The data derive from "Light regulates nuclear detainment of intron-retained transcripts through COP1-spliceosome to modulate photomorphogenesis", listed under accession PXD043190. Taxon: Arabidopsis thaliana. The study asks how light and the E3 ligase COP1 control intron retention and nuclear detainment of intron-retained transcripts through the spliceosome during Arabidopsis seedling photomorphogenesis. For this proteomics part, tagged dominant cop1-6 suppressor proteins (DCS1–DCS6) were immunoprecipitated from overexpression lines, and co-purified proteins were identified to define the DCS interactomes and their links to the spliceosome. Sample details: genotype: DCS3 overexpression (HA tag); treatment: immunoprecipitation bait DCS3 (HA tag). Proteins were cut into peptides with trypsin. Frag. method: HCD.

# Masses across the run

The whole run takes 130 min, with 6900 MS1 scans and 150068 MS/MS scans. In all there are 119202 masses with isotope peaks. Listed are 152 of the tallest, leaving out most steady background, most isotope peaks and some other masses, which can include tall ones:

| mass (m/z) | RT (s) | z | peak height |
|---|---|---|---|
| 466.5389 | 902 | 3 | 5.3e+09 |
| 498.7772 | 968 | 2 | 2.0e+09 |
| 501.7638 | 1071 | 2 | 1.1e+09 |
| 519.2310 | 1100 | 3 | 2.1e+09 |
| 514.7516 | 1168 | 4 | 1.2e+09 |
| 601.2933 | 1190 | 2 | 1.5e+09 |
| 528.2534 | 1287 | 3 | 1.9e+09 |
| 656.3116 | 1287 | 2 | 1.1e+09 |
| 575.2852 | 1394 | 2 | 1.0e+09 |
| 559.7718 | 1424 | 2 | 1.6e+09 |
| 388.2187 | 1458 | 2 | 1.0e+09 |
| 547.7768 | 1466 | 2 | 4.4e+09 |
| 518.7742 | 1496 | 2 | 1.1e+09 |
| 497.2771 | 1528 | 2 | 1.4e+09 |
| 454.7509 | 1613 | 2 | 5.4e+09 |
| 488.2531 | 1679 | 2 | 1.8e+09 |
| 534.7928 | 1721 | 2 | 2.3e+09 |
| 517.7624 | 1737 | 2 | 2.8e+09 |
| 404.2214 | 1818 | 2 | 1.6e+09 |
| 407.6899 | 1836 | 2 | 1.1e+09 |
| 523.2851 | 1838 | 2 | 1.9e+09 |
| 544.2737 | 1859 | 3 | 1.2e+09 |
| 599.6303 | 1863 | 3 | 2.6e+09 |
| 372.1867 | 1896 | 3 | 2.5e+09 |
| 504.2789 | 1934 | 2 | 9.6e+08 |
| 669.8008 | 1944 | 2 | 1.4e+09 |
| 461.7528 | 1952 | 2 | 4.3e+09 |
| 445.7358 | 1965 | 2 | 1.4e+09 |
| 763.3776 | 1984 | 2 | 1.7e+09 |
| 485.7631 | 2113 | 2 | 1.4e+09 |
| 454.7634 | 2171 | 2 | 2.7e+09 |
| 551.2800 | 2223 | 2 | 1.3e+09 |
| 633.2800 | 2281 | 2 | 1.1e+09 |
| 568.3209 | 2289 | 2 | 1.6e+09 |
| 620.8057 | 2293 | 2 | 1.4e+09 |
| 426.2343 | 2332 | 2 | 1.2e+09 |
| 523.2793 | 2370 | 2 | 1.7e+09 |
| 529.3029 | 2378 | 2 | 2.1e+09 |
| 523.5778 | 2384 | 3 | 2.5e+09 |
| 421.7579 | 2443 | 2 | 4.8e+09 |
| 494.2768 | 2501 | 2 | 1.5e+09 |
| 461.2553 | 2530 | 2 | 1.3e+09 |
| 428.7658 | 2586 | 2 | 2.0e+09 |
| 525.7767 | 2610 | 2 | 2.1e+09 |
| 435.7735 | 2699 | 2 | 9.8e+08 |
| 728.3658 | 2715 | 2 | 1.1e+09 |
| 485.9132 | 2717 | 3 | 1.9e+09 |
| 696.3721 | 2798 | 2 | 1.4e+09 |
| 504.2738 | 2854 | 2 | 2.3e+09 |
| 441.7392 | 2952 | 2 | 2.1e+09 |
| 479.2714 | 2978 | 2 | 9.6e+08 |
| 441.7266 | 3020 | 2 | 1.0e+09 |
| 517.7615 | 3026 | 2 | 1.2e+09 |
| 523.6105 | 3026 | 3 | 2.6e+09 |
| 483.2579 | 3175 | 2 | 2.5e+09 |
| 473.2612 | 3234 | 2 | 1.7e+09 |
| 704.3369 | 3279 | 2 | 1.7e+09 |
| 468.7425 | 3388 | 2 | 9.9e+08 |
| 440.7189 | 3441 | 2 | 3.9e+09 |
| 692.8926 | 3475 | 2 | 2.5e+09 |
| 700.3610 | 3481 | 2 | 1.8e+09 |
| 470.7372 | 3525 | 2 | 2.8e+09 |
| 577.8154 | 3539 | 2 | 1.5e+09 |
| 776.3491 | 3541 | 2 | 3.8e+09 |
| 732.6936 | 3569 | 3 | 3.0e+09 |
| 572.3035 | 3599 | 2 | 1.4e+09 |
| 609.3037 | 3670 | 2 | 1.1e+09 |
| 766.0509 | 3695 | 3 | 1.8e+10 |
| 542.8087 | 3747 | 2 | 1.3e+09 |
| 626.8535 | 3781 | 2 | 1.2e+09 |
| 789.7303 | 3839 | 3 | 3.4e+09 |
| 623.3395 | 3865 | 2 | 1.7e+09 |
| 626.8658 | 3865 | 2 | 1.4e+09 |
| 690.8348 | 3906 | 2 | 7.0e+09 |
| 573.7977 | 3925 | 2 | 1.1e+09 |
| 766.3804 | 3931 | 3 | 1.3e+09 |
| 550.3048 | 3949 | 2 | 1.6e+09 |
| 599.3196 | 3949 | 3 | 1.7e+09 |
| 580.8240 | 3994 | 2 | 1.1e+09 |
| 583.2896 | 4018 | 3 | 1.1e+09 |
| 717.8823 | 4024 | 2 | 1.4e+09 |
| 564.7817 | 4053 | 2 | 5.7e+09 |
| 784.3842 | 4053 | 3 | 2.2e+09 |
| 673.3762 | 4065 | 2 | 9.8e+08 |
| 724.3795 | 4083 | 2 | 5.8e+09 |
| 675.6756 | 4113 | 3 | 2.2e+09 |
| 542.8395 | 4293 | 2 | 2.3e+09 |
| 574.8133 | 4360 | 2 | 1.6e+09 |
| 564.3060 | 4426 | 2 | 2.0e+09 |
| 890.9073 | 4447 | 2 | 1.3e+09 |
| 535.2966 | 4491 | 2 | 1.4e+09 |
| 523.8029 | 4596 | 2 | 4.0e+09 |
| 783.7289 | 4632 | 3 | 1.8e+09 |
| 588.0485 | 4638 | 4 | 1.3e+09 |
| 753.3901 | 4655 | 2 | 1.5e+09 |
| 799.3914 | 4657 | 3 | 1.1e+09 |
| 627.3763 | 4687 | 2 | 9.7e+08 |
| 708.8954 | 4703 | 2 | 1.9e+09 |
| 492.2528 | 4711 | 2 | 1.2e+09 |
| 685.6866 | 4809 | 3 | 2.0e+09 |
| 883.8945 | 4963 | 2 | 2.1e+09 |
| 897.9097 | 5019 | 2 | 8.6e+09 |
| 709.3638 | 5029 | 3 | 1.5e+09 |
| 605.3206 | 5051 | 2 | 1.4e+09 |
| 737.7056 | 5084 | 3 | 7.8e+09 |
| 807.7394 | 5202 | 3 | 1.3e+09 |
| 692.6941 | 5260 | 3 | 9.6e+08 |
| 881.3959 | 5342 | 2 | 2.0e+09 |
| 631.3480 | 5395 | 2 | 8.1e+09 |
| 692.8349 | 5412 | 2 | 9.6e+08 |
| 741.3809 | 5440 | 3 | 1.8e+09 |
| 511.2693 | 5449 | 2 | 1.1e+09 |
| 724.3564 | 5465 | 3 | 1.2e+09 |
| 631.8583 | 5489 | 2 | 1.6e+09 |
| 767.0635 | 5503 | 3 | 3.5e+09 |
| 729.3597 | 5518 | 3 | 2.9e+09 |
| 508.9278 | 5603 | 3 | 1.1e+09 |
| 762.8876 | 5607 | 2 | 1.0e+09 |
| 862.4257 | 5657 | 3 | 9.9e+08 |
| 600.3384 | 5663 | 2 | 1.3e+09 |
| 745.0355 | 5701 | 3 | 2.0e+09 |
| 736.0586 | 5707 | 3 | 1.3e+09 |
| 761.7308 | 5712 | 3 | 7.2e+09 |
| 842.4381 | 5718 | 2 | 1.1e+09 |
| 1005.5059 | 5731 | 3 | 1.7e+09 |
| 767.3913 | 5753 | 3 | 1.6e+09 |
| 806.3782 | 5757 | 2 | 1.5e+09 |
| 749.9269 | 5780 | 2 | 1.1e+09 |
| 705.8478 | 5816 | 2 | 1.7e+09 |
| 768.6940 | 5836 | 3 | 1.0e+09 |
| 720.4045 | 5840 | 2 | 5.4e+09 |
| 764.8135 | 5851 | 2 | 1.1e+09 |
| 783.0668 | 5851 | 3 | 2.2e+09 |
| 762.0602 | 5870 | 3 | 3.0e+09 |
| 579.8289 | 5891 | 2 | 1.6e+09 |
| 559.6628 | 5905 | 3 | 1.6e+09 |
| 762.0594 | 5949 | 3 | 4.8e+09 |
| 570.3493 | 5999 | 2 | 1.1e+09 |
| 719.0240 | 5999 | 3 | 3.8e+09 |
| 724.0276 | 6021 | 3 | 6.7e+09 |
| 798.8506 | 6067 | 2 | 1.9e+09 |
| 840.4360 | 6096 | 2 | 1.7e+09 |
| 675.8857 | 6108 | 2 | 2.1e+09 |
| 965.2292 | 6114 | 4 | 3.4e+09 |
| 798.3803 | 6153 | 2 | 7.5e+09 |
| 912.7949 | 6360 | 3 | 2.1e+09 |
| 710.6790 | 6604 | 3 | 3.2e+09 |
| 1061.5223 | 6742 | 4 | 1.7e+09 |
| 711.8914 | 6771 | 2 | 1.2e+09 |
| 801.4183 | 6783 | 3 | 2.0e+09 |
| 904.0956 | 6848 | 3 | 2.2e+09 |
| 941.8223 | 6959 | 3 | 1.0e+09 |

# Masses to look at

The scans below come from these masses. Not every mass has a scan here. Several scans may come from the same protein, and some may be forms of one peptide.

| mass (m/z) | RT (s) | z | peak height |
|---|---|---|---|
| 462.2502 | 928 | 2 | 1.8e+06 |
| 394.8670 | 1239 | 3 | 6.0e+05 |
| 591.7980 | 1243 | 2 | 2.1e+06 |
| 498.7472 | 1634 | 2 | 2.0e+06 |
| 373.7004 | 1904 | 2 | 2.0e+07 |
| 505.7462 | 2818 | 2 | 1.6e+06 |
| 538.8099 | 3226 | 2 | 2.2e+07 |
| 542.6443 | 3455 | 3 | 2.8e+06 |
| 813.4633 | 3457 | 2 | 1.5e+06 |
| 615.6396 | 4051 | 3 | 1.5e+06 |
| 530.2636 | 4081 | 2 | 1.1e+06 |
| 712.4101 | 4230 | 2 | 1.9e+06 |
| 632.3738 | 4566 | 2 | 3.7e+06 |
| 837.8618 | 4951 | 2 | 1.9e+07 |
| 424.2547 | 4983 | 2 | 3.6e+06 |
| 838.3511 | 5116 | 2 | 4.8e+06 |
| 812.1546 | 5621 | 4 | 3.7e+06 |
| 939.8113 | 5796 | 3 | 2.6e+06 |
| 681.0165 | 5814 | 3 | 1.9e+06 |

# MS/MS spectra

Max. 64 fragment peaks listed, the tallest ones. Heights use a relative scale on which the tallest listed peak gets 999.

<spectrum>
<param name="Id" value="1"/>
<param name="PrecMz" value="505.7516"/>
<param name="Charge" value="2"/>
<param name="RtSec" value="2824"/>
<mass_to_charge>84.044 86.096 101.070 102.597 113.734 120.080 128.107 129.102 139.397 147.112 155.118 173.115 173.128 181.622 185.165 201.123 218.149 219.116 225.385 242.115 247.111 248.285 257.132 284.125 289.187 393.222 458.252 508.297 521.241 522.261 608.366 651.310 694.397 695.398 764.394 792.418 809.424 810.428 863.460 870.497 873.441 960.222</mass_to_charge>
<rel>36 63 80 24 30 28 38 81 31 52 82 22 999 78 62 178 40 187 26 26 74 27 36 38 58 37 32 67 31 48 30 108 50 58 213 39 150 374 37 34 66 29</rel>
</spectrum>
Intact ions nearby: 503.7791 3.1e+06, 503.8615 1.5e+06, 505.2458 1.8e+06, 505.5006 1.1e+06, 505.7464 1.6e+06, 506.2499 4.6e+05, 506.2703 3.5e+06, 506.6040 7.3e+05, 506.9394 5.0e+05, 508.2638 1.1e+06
Call: M(ox)VIEEAFR [0.99]
What each peak is: {"764.39": "y6", "219.12": "a2", "651.31": "y5", "247.11": "b2", "86.10": "Imm-L/I", "522.26": "y4", "863.46": "y7", "393.22": "y3", "84.04": "Imm-E-H2O", "120.08": "Imm-F"}

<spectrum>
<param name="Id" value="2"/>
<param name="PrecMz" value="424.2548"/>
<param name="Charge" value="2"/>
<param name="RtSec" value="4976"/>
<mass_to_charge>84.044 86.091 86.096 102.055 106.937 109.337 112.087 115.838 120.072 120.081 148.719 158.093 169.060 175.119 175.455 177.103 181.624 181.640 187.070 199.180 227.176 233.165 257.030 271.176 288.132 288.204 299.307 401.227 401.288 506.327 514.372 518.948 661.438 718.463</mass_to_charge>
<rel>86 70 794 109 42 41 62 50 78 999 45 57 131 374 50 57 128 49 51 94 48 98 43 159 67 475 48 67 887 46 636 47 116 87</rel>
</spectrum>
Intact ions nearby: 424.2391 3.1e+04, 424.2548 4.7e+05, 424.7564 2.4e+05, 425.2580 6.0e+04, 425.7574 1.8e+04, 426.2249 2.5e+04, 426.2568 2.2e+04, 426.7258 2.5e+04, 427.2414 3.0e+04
Call: EGFLLLR [0.99]
What each peak is: {"120.08": "Imm-F", "401.29": "y3", "86.10": "Imm-L/I", "514.37": "y4", "288.20": "y2", "175.12": "y1", "271.18": "y2-NH3", "169.06": "b2-H2O", "661.44": "y5", "102.06": "a1", "199.18": "internal-LL-CO", "718.46": "y6", "84.04": "Imm-E-H2O", "112.09": "Imm-R-NH3", "158.09": "y1-NH3", "187.07": "b2", "227.18": "internal-LL"}

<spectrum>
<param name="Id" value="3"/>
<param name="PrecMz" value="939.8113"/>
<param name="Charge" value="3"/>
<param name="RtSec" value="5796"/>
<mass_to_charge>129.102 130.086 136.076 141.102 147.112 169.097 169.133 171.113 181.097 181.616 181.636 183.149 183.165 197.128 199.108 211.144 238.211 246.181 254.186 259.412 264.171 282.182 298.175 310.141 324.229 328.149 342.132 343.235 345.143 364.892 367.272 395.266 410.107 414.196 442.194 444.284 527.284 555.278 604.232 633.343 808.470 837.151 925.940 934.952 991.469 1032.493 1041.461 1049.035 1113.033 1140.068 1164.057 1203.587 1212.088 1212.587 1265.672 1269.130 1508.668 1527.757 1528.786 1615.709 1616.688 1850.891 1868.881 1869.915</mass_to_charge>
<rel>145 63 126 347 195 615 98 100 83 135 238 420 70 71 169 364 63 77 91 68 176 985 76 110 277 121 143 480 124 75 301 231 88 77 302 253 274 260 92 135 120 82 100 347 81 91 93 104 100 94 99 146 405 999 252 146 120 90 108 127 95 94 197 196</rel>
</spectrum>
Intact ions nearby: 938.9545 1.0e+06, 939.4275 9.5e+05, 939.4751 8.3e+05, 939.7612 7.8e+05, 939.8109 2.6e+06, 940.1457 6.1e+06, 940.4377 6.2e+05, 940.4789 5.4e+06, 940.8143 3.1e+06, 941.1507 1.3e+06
Call: APILPTENLPEDFDWRDHGAVTPVK [0.99]
What each peak is: {"1212.59": "y21++ isotope", "282.18": "b3", "169.10": "b2", "343.24": "y3", "183.15": "internal-PI-CO", "1212.09": "y21++", "211.14": "internal-PI", "141.10": "a2", "934.95": "y16++", "442.19": "internal-PTEN", "367.27": "a4", "324.23": "internal-PIL", "555.28": "internal-PTENL", "444.28": "y4", "1265.67": "y11", "395.27": "b4", "1868.88": "y16", "147.11": "y1", "264.17": "b3-H2O", "199.11": "internal-PT", "1203.59": "y21-NH3++", "129.10": "y1-H2O", "342.13": "internal-PED", "633.34": "y11++", "345.14": "internal-TEN", "328.15": "internal-PTE", "808.47": "y8", "310.14": "internal-PTE-H2O", "1113.03": "y19++", "171.11": "internal-AV", "925.94": "y16-H2O++", "169.13": "internal-PV-CO", "1850.89": "y16-H2O", "254.19": "a3", "1527.76": "y13", "181.10": "internal-PT-H2O", "246.18": "y2", "298.18": "internal-VTP", "197.13": "internal-PV", "130.09": "y1-NH3"}

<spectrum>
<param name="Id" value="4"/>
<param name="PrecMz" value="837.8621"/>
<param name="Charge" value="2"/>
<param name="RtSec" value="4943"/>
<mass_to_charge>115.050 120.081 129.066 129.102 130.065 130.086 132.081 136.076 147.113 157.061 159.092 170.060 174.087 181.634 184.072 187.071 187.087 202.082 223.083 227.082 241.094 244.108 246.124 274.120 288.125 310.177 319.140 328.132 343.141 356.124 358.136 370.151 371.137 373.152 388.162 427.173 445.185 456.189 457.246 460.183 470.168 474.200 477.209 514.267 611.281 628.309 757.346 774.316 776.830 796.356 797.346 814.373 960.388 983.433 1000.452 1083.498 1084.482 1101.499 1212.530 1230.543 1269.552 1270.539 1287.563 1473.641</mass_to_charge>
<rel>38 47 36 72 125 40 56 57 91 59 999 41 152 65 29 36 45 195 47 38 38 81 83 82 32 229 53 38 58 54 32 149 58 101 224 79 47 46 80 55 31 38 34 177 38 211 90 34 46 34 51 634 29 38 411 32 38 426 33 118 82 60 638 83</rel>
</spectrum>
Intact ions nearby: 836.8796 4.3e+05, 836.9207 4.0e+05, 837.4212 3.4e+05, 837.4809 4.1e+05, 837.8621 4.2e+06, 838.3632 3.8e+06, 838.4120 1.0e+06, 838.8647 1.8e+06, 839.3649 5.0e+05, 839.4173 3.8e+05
Call: NSWGETWGENGFYK [0.99]
What each peak is: {"159.09": "Imm-W", "1287.56": "y11", "814.37": "y7", "1101.50": "y9", "1000.45": "y8", "310.18": "y2", "388.16": "b3", "628.31": "y5", "202.08": "b2", "514.27": "y4", "174.09": "a2", "370.15": "b3-H2O", "1230.54": "y10", "373.15": "internal-WGE", "147.11": "y1", "757.35": "y6", "246.12": "internal-SW-CO", "1473.64": "y12", "1269.55": "y11-H2O", "274.12": "internal-SW", "244.11": "internal-WG", "457.25": "y3", "427.17": "b4-H2O", "129.10": "y1-H2O", "1270.54": "y11-NH3", "371.14": "b3-NH3", "136.08": "Imm-Y", "460.18": "internal-SWGE", "319.14": "internal-NGF", "797.35": "y7-NH3", "445.19": "b4", "120.08": "Imm-F", "130.09": "y1-NH3", "983.43": "y8-NH3", "611.28": "y5-NH3", "474.20": "internal-WGET", "1084.48": "y9-NH3", "187.07": "internal-GE", "796.36": "y7-H2O", "1212.53": "y10-H2O", "358.14": "internal-GENG", "1083.50": "y9-H2O", "184.07": "b2-H2O"}

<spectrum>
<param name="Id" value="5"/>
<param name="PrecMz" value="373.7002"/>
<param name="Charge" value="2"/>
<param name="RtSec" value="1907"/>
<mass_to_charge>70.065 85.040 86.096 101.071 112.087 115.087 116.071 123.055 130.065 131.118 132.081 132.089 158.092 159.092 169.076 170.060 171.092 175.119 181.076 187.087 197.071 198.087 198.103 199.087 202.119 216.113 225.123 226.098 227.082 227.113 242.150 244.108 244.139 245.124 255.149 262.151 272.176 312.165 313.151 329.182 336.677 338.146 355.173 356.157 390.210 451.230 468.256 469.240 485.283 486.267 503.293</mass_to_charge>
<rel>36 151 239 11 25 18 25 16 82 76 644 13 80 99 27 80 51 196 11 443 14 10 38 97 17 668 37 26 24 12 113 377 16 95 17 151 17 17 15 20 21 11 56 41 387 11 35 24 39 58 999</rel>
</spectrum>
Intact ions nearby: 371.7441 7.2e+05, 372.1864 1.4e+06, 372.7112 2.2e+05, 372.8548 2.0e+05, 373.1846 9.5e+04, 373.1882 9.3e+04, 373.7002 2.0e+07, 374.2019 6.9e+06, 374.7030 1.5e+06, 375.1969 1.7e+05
Call: unidentified

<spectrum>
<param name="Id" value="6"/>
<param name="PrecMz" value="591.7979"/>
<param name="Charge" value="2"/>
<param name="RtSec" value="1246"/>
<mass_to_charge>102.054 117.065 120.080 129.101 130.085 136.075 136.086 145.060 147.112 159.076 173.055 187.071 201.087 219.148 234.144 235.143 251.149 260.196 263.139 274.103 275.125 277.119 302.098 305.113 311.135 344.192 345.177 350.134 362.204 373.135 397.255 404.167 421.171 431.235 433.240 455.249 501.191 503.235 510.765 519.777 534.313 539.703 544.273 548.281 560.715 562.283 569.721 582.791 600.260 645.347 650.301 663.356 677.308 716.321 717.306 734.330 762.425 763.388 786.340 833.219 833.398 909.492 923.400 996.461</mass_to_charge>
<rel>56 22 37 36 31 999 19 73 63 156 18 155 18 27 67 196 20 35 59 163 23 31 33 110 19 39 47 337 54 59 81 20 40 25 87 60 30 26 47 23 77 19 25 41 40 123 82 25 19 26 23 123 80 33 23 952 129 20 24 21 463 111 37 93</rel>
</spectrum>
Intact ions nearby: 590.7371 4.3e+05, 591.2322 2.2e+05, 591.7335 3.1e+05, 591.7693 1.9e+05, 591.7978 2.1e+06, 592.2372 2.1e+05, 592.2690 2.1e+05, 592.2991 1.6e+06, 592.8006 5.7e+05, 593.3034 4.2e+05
Call: SGEFVEHHLK [0.99]
What each peak is: {"274.10": "b3", "762.43": "y6", "663.36": "y5", "909.49": "y7", "397.26": "y3", "534.31": "y4", "145.06": "b2", "147.11": "y1", "455.25": "y7++", "102.05": "Imm-E", "510.77": "y8-H2O++", "548.28": "y9++", "421.17": "b4", "923.40": "b8", "120.08": "Imm-F", "129.10": "y1-H2O", "260.20": "y2", "130.09": "y1-NH3", "645.35": "y5-H2O", "503.24": "internal-VEHH", "582.79": "precursor-H2O++", "786.34": "b7", "117.07": "a2", "404.17": "internal-EHH"}
Probably co-isolated: DAYVGDEAQSK (2+, m/z 591.77): b2 187.07, y2 234.14, b3 350.13, y3 362.20, y4 433.24, y5 562.28, y6 677.31, y7 734.33, y8 833.40, y9 996.46

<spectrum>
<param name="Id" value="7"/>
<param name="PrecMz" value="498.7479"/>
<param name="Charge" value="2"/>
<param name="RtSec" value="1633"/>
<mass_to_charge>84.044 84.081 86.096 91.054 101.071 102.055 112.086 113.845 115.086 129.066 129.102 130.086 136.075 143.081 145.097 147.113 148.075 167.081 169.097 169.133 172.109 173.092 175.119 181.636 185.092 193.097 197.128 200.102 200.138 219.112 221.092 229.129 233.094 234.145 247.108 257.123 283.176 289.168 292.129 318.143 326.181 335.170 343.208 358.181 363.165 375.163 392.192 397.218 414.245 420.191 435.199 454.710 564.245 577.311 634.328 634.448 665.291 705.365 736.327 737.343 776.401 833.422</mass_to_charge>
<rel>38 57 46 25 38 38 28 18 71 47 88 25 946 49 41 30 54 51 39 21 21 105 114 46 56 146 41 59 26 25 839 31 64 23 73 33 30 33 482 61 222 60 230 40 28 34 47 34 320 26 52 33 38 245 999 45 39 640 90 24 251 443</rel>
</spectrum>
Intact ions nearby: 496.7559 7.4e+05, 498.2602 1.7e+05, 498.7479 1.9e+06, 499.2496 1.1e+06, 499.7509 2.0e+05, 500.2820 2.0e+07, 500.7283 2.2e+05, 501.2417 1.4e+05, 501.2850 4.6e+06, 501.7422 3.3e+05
Call: YGAAGYAPAR [0.99]
What each peak is: {"634.33": "y6", "136.08": "Imm-Y", "221.09": "b2", "705.37": "y7", "292.13": "b3", "833.42": "y9", "414.25": "y4", "776.40": "y8", "577.31": "y5", "343.21": "y3", "326.18": "y3-NH3", "193.10": "a2", "175.12": "y1", "115.09": "internal-AA-CO", "335.17": "a4", "200.10": "internal-GAA", "143.08": "internal-AA", "129.07": "internal-GA", "392.19": "a5", "169.10": "internal-AP", "101.07": "internal-GA-CO", "397.22": "y4-NH3", "257.12": "internal-GAAG", "229.13": "y2-NH3", "363.17": "b4", "112.09": "Imm-R-NH3", "420.19": "b5"}

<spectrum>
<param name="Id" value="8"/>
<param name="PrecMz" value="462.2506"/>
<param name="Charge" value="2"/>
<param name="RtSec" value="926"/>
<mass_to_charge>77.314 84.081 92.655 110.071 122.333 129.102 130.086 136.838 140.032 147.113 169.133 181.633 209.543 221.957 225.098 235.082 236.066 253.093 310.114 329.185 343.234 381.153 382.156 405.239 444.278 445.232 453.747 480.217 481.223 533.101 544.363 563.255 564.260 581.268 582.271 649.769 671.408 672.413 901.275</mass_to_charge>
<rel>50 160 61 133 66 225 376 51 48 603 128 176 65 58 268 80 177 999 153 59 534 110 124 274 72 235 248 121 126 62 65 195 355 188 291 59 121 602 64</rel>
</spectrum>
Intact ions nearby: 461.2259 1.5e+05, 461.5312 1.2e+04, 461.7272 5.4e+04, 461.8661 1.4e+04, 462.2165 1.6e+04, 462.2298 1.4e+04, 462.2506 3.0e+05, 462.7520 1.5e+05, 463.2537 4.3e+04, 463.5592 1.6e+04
Against scan 3, this peptide measures about 1893.93 Da lighter. Shared peaks include scan 3's y1, y3 and y4.
Call: DHGAVTPVK [0.99]
What each peak is: {"253.09": "b2", "147.11": "y1", "343.23": "y3", "130.09": "y1-NH3", "225.10": "a2", "129.10": "y1-H2O", "563.26": "b6-H2O", "581.27": "b6", "84.08": "Imm-K-NH3", "310.11": "b3", "110.07": "Imm-H", "671.41": "y7", "480.22": "b5", "381.15": "b4", "235.08": "b2-H2O", "444.28": "y4"}

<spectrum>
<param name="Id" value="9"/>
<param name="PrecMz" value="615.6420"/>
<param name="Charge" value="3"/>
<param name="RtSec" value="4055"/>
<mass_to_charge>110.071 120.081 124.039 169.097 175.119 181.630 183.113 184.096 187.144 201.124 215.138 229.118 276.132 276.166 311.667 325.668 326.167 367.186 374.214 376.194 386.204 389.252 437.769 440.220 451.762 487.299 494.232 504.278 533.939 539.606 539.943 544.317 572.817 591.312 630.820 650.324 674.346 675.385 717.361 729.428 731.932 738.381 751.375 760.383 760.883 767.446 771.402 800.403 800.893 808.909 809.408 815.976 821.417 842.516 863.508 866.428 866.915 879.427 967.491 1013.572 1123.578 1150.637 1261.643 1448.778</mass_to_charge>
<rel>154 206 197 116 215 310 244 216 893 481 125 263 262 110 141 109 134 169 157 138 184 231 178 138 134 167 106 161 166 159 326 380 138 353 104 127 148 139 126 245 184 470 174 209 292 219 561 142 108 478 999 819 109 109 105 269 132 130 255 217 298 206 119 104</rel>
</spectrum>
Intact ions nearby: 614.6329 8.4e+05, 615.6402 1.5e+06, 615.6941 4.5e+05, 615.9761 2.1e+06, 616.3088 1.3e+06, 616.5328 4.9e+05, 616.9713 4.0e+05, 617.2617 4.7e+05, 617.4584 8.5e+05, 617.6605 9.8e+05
Call: LDPSATHGVTQFSDLTR [0.99]
What each peak is: {"201.12": "a2", "808.91": "y15++", "738.38": "y6", "591.31": "y5", "1123.58": "y10", "760.88": "y14++ isotope", "866.43": "y7", "229.12": "b2", "967.49": "y8", "389.25": "y3", "175.12": "y1", "760.38": "y14++", "120.08": "Imm-F", "386.20": "internal-GVTQ", "751.38": "y14-H2O++", "504.28": "y4", "539.61": "y15+++", "110.07": "Imm-H", "800.40": "y15-NH3++", "326.17": "b3", "276.17": "y2", "630.82": "y11++"}

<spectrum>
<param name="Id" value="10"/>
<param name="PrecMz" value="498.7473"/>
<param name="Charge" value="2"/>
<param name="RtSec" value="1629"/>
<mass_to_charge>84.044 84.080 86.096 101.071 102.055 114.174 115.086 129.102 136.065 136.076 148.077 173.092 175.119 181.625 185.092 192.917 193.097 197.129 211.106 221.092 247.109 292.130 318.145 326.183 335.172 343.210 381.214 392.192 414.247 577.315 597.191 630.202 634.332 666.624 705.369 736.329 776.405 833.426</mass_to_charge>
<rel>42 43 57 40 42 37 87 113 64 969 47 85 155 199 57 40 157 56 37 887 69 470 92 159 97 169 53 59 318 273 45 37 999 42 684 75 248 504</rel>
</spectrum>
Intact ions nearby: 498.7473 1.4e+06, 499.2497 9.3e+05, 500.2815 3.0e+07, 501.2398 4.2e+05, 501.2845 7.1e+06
Same precursor as scan 7 and at about the same time. Recurring here: that scan's y1, y3, y4, y5, y6, y7, y8 and y9.
Call: YGAAGYAPAR [0.99]
What each peak is: {"634.33": "y6", "136.08": "Imm-Y", "221.09": "b2", "705.37": "y7", "833.43": "y9", "292.13": "b3", "414.25": "y4", "577.32": "y5", "776.41": "y8", "343.21": "y3", "326.18": "y3-NH3", "193.10": "a2", "175.12": "y1"}

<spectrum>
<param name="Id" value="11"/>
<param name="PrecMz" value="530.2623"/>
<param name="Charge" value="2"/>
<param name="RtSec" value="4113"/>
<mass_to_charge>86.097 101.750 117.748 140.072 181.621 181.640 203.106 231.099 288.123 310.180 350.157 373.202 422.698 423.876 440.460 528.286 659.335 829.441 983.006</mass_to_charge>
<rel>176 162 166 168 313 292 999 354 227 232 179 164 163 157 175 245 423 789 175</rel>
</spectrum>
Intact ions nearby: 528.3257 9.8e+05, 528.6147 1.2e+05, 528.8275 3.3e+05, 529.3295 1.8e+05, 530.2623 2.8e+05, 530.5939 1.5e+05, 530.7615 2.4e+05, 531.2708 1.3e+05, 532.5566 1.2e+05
Call: TEGIMAFYK [0.99]
What each peak is: {"203.11": "a2", "829.44": "y7", "659.34": "y5", "231.10": "b2", "528.29": "y4", "310.18": "y2", "288.12": "b3", "350.16": "internal-MAF", "86.10": "Imm-L/I"}

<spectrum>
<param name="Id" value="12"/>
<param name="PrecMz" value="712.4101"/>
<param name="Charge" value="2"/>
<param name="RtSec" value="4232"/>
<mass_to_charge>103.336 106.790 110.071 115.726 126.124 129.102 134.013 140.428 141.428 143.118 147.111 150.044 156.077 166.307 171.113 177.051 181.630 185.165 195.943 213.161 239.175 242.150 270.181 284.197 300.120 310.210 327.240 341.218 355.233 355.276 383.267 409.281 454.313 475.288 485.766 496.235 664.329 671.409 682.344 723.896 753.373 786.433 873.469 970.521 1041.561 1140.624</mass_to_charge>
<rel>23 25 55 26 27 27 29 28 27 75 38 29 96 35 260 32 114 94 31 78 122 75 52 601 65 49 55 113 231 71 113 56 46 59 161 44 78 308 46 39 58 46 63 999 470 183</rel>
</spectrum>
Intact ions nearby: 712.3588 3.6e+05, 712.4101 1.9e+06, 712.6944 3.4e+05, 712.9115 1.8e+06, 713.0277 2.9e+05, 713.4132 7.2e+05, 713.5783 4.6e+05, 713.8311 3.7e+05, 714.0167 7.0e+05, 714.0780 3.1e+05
Call: VALVAPSDPVSVAAK [0.99]
What each peak is: {"970.52": "y10", "284.20": "b3", "1041.56": "y11", "671.41": "y7", "171.11": "b2", "355.23": "internal-ALVA", "1140.62": "y12", "485.77": "y10++", "383.27": "b4", "185.17": "internal-LV-CO", "213.16": "internal-LV", "242.15": "internal-VAA", "143.12": "a2", "300.12": "internal-PSD", "873.47": "y9", "475.29": "y5", "786.43": "y8", "147.11": "y1", "129.10": "y1-H2O"}

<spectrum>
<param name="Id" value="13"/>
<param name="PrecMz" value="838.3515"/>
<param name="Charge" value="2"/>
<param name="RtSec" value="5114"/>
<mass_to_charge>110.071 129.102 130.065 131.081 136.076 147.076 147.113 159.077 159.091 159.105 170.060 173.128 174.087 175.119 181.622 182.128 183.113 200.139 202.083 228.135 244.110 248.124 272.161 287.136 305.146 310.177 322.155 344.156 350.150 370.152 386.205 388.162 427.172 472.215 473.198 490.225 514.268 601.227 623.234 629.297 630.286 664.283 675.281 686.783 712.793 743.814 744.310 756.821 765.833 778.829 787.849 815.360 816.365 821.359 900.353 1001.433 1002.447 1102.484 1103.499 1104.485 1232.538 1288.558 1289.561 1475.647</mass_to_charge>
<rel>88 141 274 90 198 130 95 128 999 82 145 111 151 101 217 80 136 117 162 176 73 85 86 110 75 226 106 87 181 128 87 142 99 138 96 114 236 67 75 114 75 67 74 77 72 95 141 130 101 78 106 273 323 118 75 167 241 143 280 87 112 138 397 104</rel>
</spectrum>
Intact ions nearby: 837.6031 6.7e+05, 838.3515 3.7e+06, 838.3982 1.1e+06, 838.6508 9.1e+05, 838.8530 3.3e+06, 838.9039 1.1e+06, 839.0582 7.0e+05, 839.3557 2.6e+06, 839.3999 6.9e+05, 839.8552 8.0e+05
Against scan 4, this peptide measures about 0.98 Da heavier. Shared peaks include scan 4's b2, b3, y1, y2 and y4. Moved by the same mass: that scan's y5 to 629.30, y7 to 815.36, y8 to 1001.43, y9 to 1102.48, y11 to 1288.56.
Call: NSWGETWGEN(deam)GFYK [0.99]
What each peak is: {"159.09": "Imm-W", "815.36": "y7", "514.27": "y4", "310.18": "y2", "136.08": "Imm-Y", "1001.43": "y8", "202.08": "b2", "174.09": "a2", "1102.48": "y9", "388.16": "b3", "129.10": "y1-H2O", "1288.56": "y11", "370.15": "b3-H2O", "629.30": "y5", "427.17": "b4-H2O", "147.11": "y1", "900.35": "b8-H2O", "675.28": "b6"}

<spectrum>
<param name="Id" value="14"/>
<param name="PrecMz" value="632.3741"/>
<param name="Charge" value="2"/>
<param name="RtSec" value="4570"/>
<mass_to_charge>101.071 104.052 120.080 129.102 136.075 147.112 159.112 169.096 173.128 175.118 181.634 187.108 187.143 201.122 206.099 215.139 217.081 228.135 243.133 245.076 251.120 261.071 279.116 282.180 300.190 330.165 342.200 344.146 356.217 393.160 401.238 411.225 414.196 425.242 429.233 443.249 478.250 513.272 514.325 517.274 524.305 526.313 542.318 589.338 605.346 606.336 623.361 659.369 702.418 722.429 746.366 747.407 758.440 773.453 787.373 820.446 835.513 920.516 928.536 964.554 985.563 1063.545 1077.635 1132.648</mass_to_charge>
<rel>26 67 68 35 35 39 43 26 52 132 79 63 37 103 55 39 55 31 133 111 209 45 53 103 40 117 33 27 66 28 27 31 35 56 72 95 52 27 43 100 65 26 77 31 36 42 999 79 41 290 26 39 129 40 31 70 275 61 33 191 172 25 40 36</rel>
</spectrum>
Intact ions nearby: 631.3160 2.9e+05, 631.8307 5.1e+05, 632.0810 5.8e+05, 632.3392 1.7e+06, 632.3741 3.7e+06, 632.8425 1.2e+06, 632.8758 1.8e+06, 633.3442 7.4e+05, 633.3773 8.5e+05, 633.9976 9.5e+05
Call: VSLELVPTLHR [0.99]
What each peak is: {"623.36": "y5", "722.43": "y6", "835.51": "y7", "964.55": "y8", "243.13": "internal-LE", "175.12": "y1", "330.17": "internal-SLE", "201.12": "internal-SL", "282.18": "b3-H2O", "443.25": "internal-SLEL", "542.32": "b5", "429.23": "b4", "356.22": "internal-LEL", "524.31": "b5-H2O", "187.11": "b2", "173.13": "internal-SL-CO", "159.11": "a2", "514.33": "a5", "606.34": "y5-NH3", "1077.64": "y9", "300.19": "b3", "215.14": "internal-TL", "187.14": "internal-TL-CO", "605.35": "y5-H2O", "342.20": "internal-ELV", "411.23": "b4-H2O", "401.24": "a4", "169.10": "b2-H2O", "526.31": "y4"}

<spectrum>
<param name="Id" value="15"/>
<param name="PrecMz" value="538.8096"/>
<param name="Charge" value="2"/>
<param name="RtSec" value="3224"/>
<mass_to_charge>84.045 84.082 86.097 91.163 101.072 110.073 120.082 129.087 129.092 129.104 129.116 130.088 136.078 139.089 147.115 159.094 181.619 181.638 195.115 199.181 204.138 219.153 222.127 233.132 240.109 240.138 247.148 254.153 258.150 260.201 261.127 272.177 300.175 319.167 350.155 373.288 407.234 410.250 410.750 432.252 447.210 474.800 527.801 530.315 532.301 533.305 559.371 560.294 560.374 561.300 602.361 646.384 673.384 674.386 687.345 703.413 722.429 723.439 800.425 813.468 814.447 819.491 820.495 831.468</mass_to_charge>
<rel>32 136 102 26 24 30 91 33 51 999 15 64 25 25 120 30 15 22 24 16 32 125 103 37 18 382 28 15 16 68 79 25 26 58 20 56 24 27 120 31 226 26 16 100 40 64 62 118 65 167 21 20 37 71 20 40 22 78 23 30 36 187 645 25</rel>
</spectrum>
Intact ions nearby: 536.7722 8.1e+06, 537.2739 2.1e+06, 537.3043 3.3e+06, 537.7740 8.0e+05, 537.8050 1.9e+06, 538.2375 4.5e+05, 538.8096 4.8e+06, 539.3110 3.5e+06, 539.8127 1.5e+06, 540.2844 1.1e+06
Call: EKPYWIIK [0.99]
What each peak is: {"129.10": "y1-H2O", "240.14": "b2-H2O", "447.21": "internal-PYW", "819.49": "y6", "84.08": "Imm-K-NH3", "147.12": "y1", "560.29": "internal-PYWI", "86.10": "Imm-L/I", "260.20": "y2", "130.09": "y1-NH3", "559.37": "y4", "373.29": "y3", "673.38": "internal-PYWII", "84.05": "Imm-E-H2O", "159.09": "Imm-W", "410.25": "y6++", "136.08": "Imm-Y", "722.43": "y5", "258.15": "b2"}

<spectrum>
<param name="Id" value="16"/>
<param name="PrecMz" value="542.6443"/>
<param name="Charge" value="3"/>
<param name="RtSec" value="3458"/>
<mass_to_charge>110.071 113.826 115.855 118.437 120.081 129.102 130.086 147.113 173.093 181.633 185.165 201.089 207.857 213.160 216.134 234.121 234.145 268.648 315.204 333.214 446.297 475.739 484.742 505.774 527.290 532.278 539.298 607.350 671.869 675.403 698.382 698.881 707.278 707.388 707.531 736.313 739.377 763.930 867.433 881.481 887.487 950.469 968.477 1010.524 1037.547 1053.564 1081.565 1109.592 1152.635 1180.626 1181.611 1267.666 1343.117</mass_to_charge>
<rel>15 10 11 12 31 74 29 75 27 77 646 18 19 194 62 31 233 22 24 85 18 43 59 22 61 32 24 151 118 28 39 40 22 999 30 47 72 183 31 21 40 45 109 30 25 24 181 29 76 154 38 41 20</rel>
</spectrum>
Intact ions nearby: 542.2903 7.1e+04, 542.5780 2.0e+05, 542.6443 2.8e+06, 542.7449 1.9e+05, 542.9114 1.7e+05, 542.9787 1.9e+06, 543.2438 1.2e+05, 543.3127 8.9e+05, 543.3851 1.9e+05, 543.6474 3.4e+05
Call: VIAEGLRPDQTLVSK [0.99]
What each peak is: {"707.39": "y13++", "185.17": "a2", "234.15": "y2", "213.16": "b2", "763.93": "y14++", "1180.63": "b11", "607.35": "y11++", "671.87": "y12++", "333.21": "y3", "1152.64": "a11", "147.11": "y1", "129.10": "y1-H2O", "216.13": "y2-H2O", "698.88": "y13-NH3++", "887.49": "y8", "698.38": "y13-H2O++", "130.09": "y1-NH3", "675.40": "y6", "315.20": "y3-H2O", "446.30": "y4"}

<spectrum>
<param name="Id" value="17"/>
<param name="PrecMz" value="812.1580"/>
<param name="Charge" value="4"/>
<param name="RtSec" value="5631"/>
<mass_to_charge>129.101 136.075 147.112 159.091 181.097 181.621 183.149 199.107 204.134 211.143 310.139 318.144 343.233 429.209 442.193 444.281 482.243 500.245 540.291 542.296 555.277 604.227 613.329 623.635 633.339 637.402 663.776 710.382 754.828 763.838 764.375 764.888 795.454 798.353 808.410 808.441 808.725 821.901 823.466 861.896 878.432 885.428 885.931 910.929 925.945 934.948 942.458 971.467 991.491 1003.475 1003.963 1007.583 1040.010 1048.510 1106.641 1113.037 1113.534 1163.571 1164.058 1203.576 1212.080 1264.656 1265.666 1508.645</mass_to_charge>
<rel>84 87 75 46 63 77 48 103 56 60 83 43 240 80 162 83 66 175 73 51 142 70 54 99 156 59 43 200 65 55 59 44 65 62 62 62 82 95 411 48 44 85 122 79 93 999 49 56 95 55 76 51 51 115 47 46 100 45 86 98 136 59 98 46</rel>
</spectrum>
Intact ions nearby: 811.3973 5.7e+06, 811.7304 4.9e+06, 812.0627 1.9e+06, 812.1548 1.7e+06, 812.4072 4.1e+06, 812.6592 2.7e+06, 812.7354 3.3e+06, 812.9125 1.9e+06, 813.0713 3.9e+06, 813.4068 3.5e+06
Compared with scan 3, the neutral mass is about 428.19 Da heavier. Recurring here: that scan's y1, y3, y4, y11, y11++, y16++, y19++ and y21++. Moved by the same mass: that scan's b3 to 710.38 (b7 here), b4 to 823.47 (b8 here).
Call: DANKAPILPTENLPEDFDWRDHGAVTPVK [0.99]
What each peak is: {"934.95": "y16++", "823.47": "b8", "343.23": "y3", "710.38": "b7", "500.25": "b5", "442.19": "internal-PTEN", "633.34": "y11++", "555.28": "internal-PTENL", "1212.08": "y21++", "1048.51": "y18++", "199.11": "internal-PT", "1113.53": "y19++ isotope", "623.64": "y16+++", "1203.58": "y21-NH3++", "1265.67": "y11", "821.90": "y14++", "991.49": "y17++", "925.95": "y16-H2O++", "129.10": "y1-H2O", "444.28": "y4", "429.21": "b4", "147.11": "y1", "604.23": "internal-PEDFD", "181.10": "internal-PT-H2O", "211.14": "internal-PI", "1264.66": "b12", "183.15": "internal-PI-CO", "1113.04": "y19++", "159.09": "Imm-W"}

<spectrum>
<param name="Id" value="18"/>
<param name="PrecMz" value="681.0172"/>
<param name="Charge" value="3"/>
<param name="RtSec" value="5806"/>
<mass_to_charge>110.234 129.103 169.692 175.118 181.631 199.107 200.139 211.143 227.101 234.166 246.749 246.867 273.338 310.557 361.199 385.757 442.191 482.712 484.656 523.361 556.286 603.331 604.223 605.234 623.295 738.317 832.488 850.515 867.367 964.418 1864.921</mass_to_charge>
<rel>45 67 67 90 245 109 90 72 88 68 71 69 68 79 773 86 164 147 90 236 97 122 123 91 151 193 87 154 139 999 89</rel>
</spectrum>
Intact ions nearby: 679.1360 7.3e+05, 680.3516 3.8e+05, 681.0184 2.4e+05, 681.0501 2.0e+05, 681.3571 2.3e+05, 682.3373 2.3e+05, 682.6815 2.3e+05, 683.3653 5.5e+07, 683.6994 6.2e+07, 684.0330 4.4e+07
Call: KAPILPTENLPEDFDWR [0.99]
What each peak is: {"964.42": "y7", "361.20": "y2", "523.36": "b5", "738.32": "y5", "442.19": "internal-PTEN", "850.52": "b8", "623.30": "y4", "482.71": "y7++", "867.37": "y6", "604.22": "internal-PEDFD", "199.11": "internal-PT", "200.14": "b2", "175.12": "y1", "227.10": "internal-PE", "832.49": "b8-H2O", "211.14": "internal-PI"}

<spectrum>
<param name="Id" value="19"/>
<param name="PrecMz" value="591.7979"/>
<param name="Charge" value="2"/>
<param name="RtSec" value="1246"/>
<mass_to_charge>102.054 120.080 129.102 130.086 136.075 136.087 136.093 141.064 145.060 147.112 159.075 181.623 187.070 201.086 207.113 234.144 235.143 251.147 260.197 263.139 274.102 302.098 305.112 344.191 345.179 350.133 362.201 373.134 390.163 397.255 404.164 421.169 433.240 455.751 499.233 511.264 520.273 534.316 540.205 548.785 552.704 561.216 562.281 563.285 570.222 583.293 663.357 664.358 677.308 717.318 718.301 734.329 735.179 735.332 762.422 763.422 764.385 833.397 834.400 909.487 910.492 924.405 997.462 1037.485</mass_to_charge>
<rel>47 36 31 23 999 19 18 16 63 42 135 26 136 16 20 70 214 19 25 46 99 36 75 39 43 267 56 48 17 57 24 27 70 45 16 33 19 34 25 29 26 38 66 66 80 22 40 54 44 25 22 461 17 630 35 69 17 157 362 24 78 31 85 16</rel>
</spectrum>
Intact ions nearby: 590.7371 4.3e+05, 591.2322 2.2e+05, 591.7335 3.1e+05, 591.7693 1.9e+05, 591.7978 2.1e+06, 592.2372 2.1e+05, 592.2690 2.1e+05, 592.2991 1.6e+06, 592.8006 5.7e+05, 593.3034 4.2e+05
The same precursor as scan 6 and at about the same time. The peaks in common include that scan's b4, y1, y2, y3, y4, y5, y6 and y7.
Call: SGEFVEHHLK [0.90]
What each peak is: {"274.10": "b3", "145.06": "b2", "397.26": "y3", "102.05": "Imm-E", "147.11": "y1", "663.36": "y5", "120.08": "Imm-F", "762.42": "y6", "534.32": "y4", "511.26": "y8-NH3++", "129.10": "y1-H2O", "421.17": "b4", "260.20": "y2", "909.49": "y7", "130.09": "y1-NH3"}
Probably co-isolated: DAYVGDEAQSK (2+, m/z 591.77): b2 187.07, y2 234.14, b3 350.13, y3 362.20, y4 433.24, y5 562.28, y6 677.31, y7 734.33, y8 833.40

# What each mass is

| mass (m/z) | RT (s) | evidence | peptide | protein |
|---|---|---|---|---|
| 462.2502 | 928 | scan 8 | DHGAVTPVK | RD19A |
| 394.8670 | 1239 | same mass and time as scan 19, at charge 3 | SGEFVEHHLK | At5g07340 |
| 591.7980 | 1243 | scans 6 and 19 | SGEFVEHHLK | At5g07340 |
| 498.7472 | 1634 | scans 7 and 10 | YGAAGYAPAR | RD19A |
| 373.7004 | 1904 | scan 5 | unknown | - |
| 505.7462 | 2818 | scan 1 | M(ox)VIEEAFR | CYP71B5 |
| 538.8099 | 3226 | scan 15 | EKPYWIIK | RD19A (or a close relative) |
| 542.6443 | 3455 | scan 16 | VIAEGLRPDQTLVSK | CBSCBSPB3 |
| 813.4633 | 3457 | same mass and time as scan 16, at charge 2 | VIAEGLRPDQTLVSK | CBSCBSPB3 |
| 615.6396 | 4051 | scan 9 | LDPSATHGVTQFSDLTR | RD19A |
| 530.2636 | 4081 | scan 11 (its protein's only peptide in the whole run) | TEGIMAFYK | PUMP2 (rests on one peptide) |
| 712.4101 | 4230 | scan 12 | VALVAPSDPVSVAAK | CBSCBSPB3 |
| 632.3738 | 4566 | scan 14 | VSLELVPTLHR | CYP71B5 |
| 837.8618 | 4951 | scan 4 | NSWGETWGENGFYK | RD19A |
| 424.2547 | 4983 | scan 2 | EGFLLLR | SEC24A |
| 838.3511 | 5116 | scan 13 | NSWGETWGEN(deam)GFYK | RD19A |
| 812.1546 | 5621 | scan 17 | DANKAPILPTENLPEDFDWRDHGAVTPVK | RD19A |
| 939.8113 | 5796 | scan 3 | APILPTENLPEDFDWRDHGAVTPVK | RD19A |
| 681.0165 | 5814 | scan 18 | KAPILPTENLPEDFDWR | RD19A |

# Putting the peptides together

- Scans 1 and 14: 2 peptides of Cytochrome P450 71B5 (CYP71B5, O65784). These scans cover residues 353-360 and 487-497 of its 498 residues.
- Scans 3, 4, 7, 8, 9, 10, 13, 15, 17 and 18: 8 peptides of Cysteine protease RD19A (RD19A, P43296). These scans cover residues 88-104, 123-151, 309-318 and 321-342 of its 368 residues. 1 of the peptides could also come from a close relative.
- Scans 12 and 16: 2 peptides of CBS domain-containing protein CBSCBSPB3 (CBSCBSPB3, Q9LF97). These scans cover residues 118-132 and 241-255 of its 556 residues.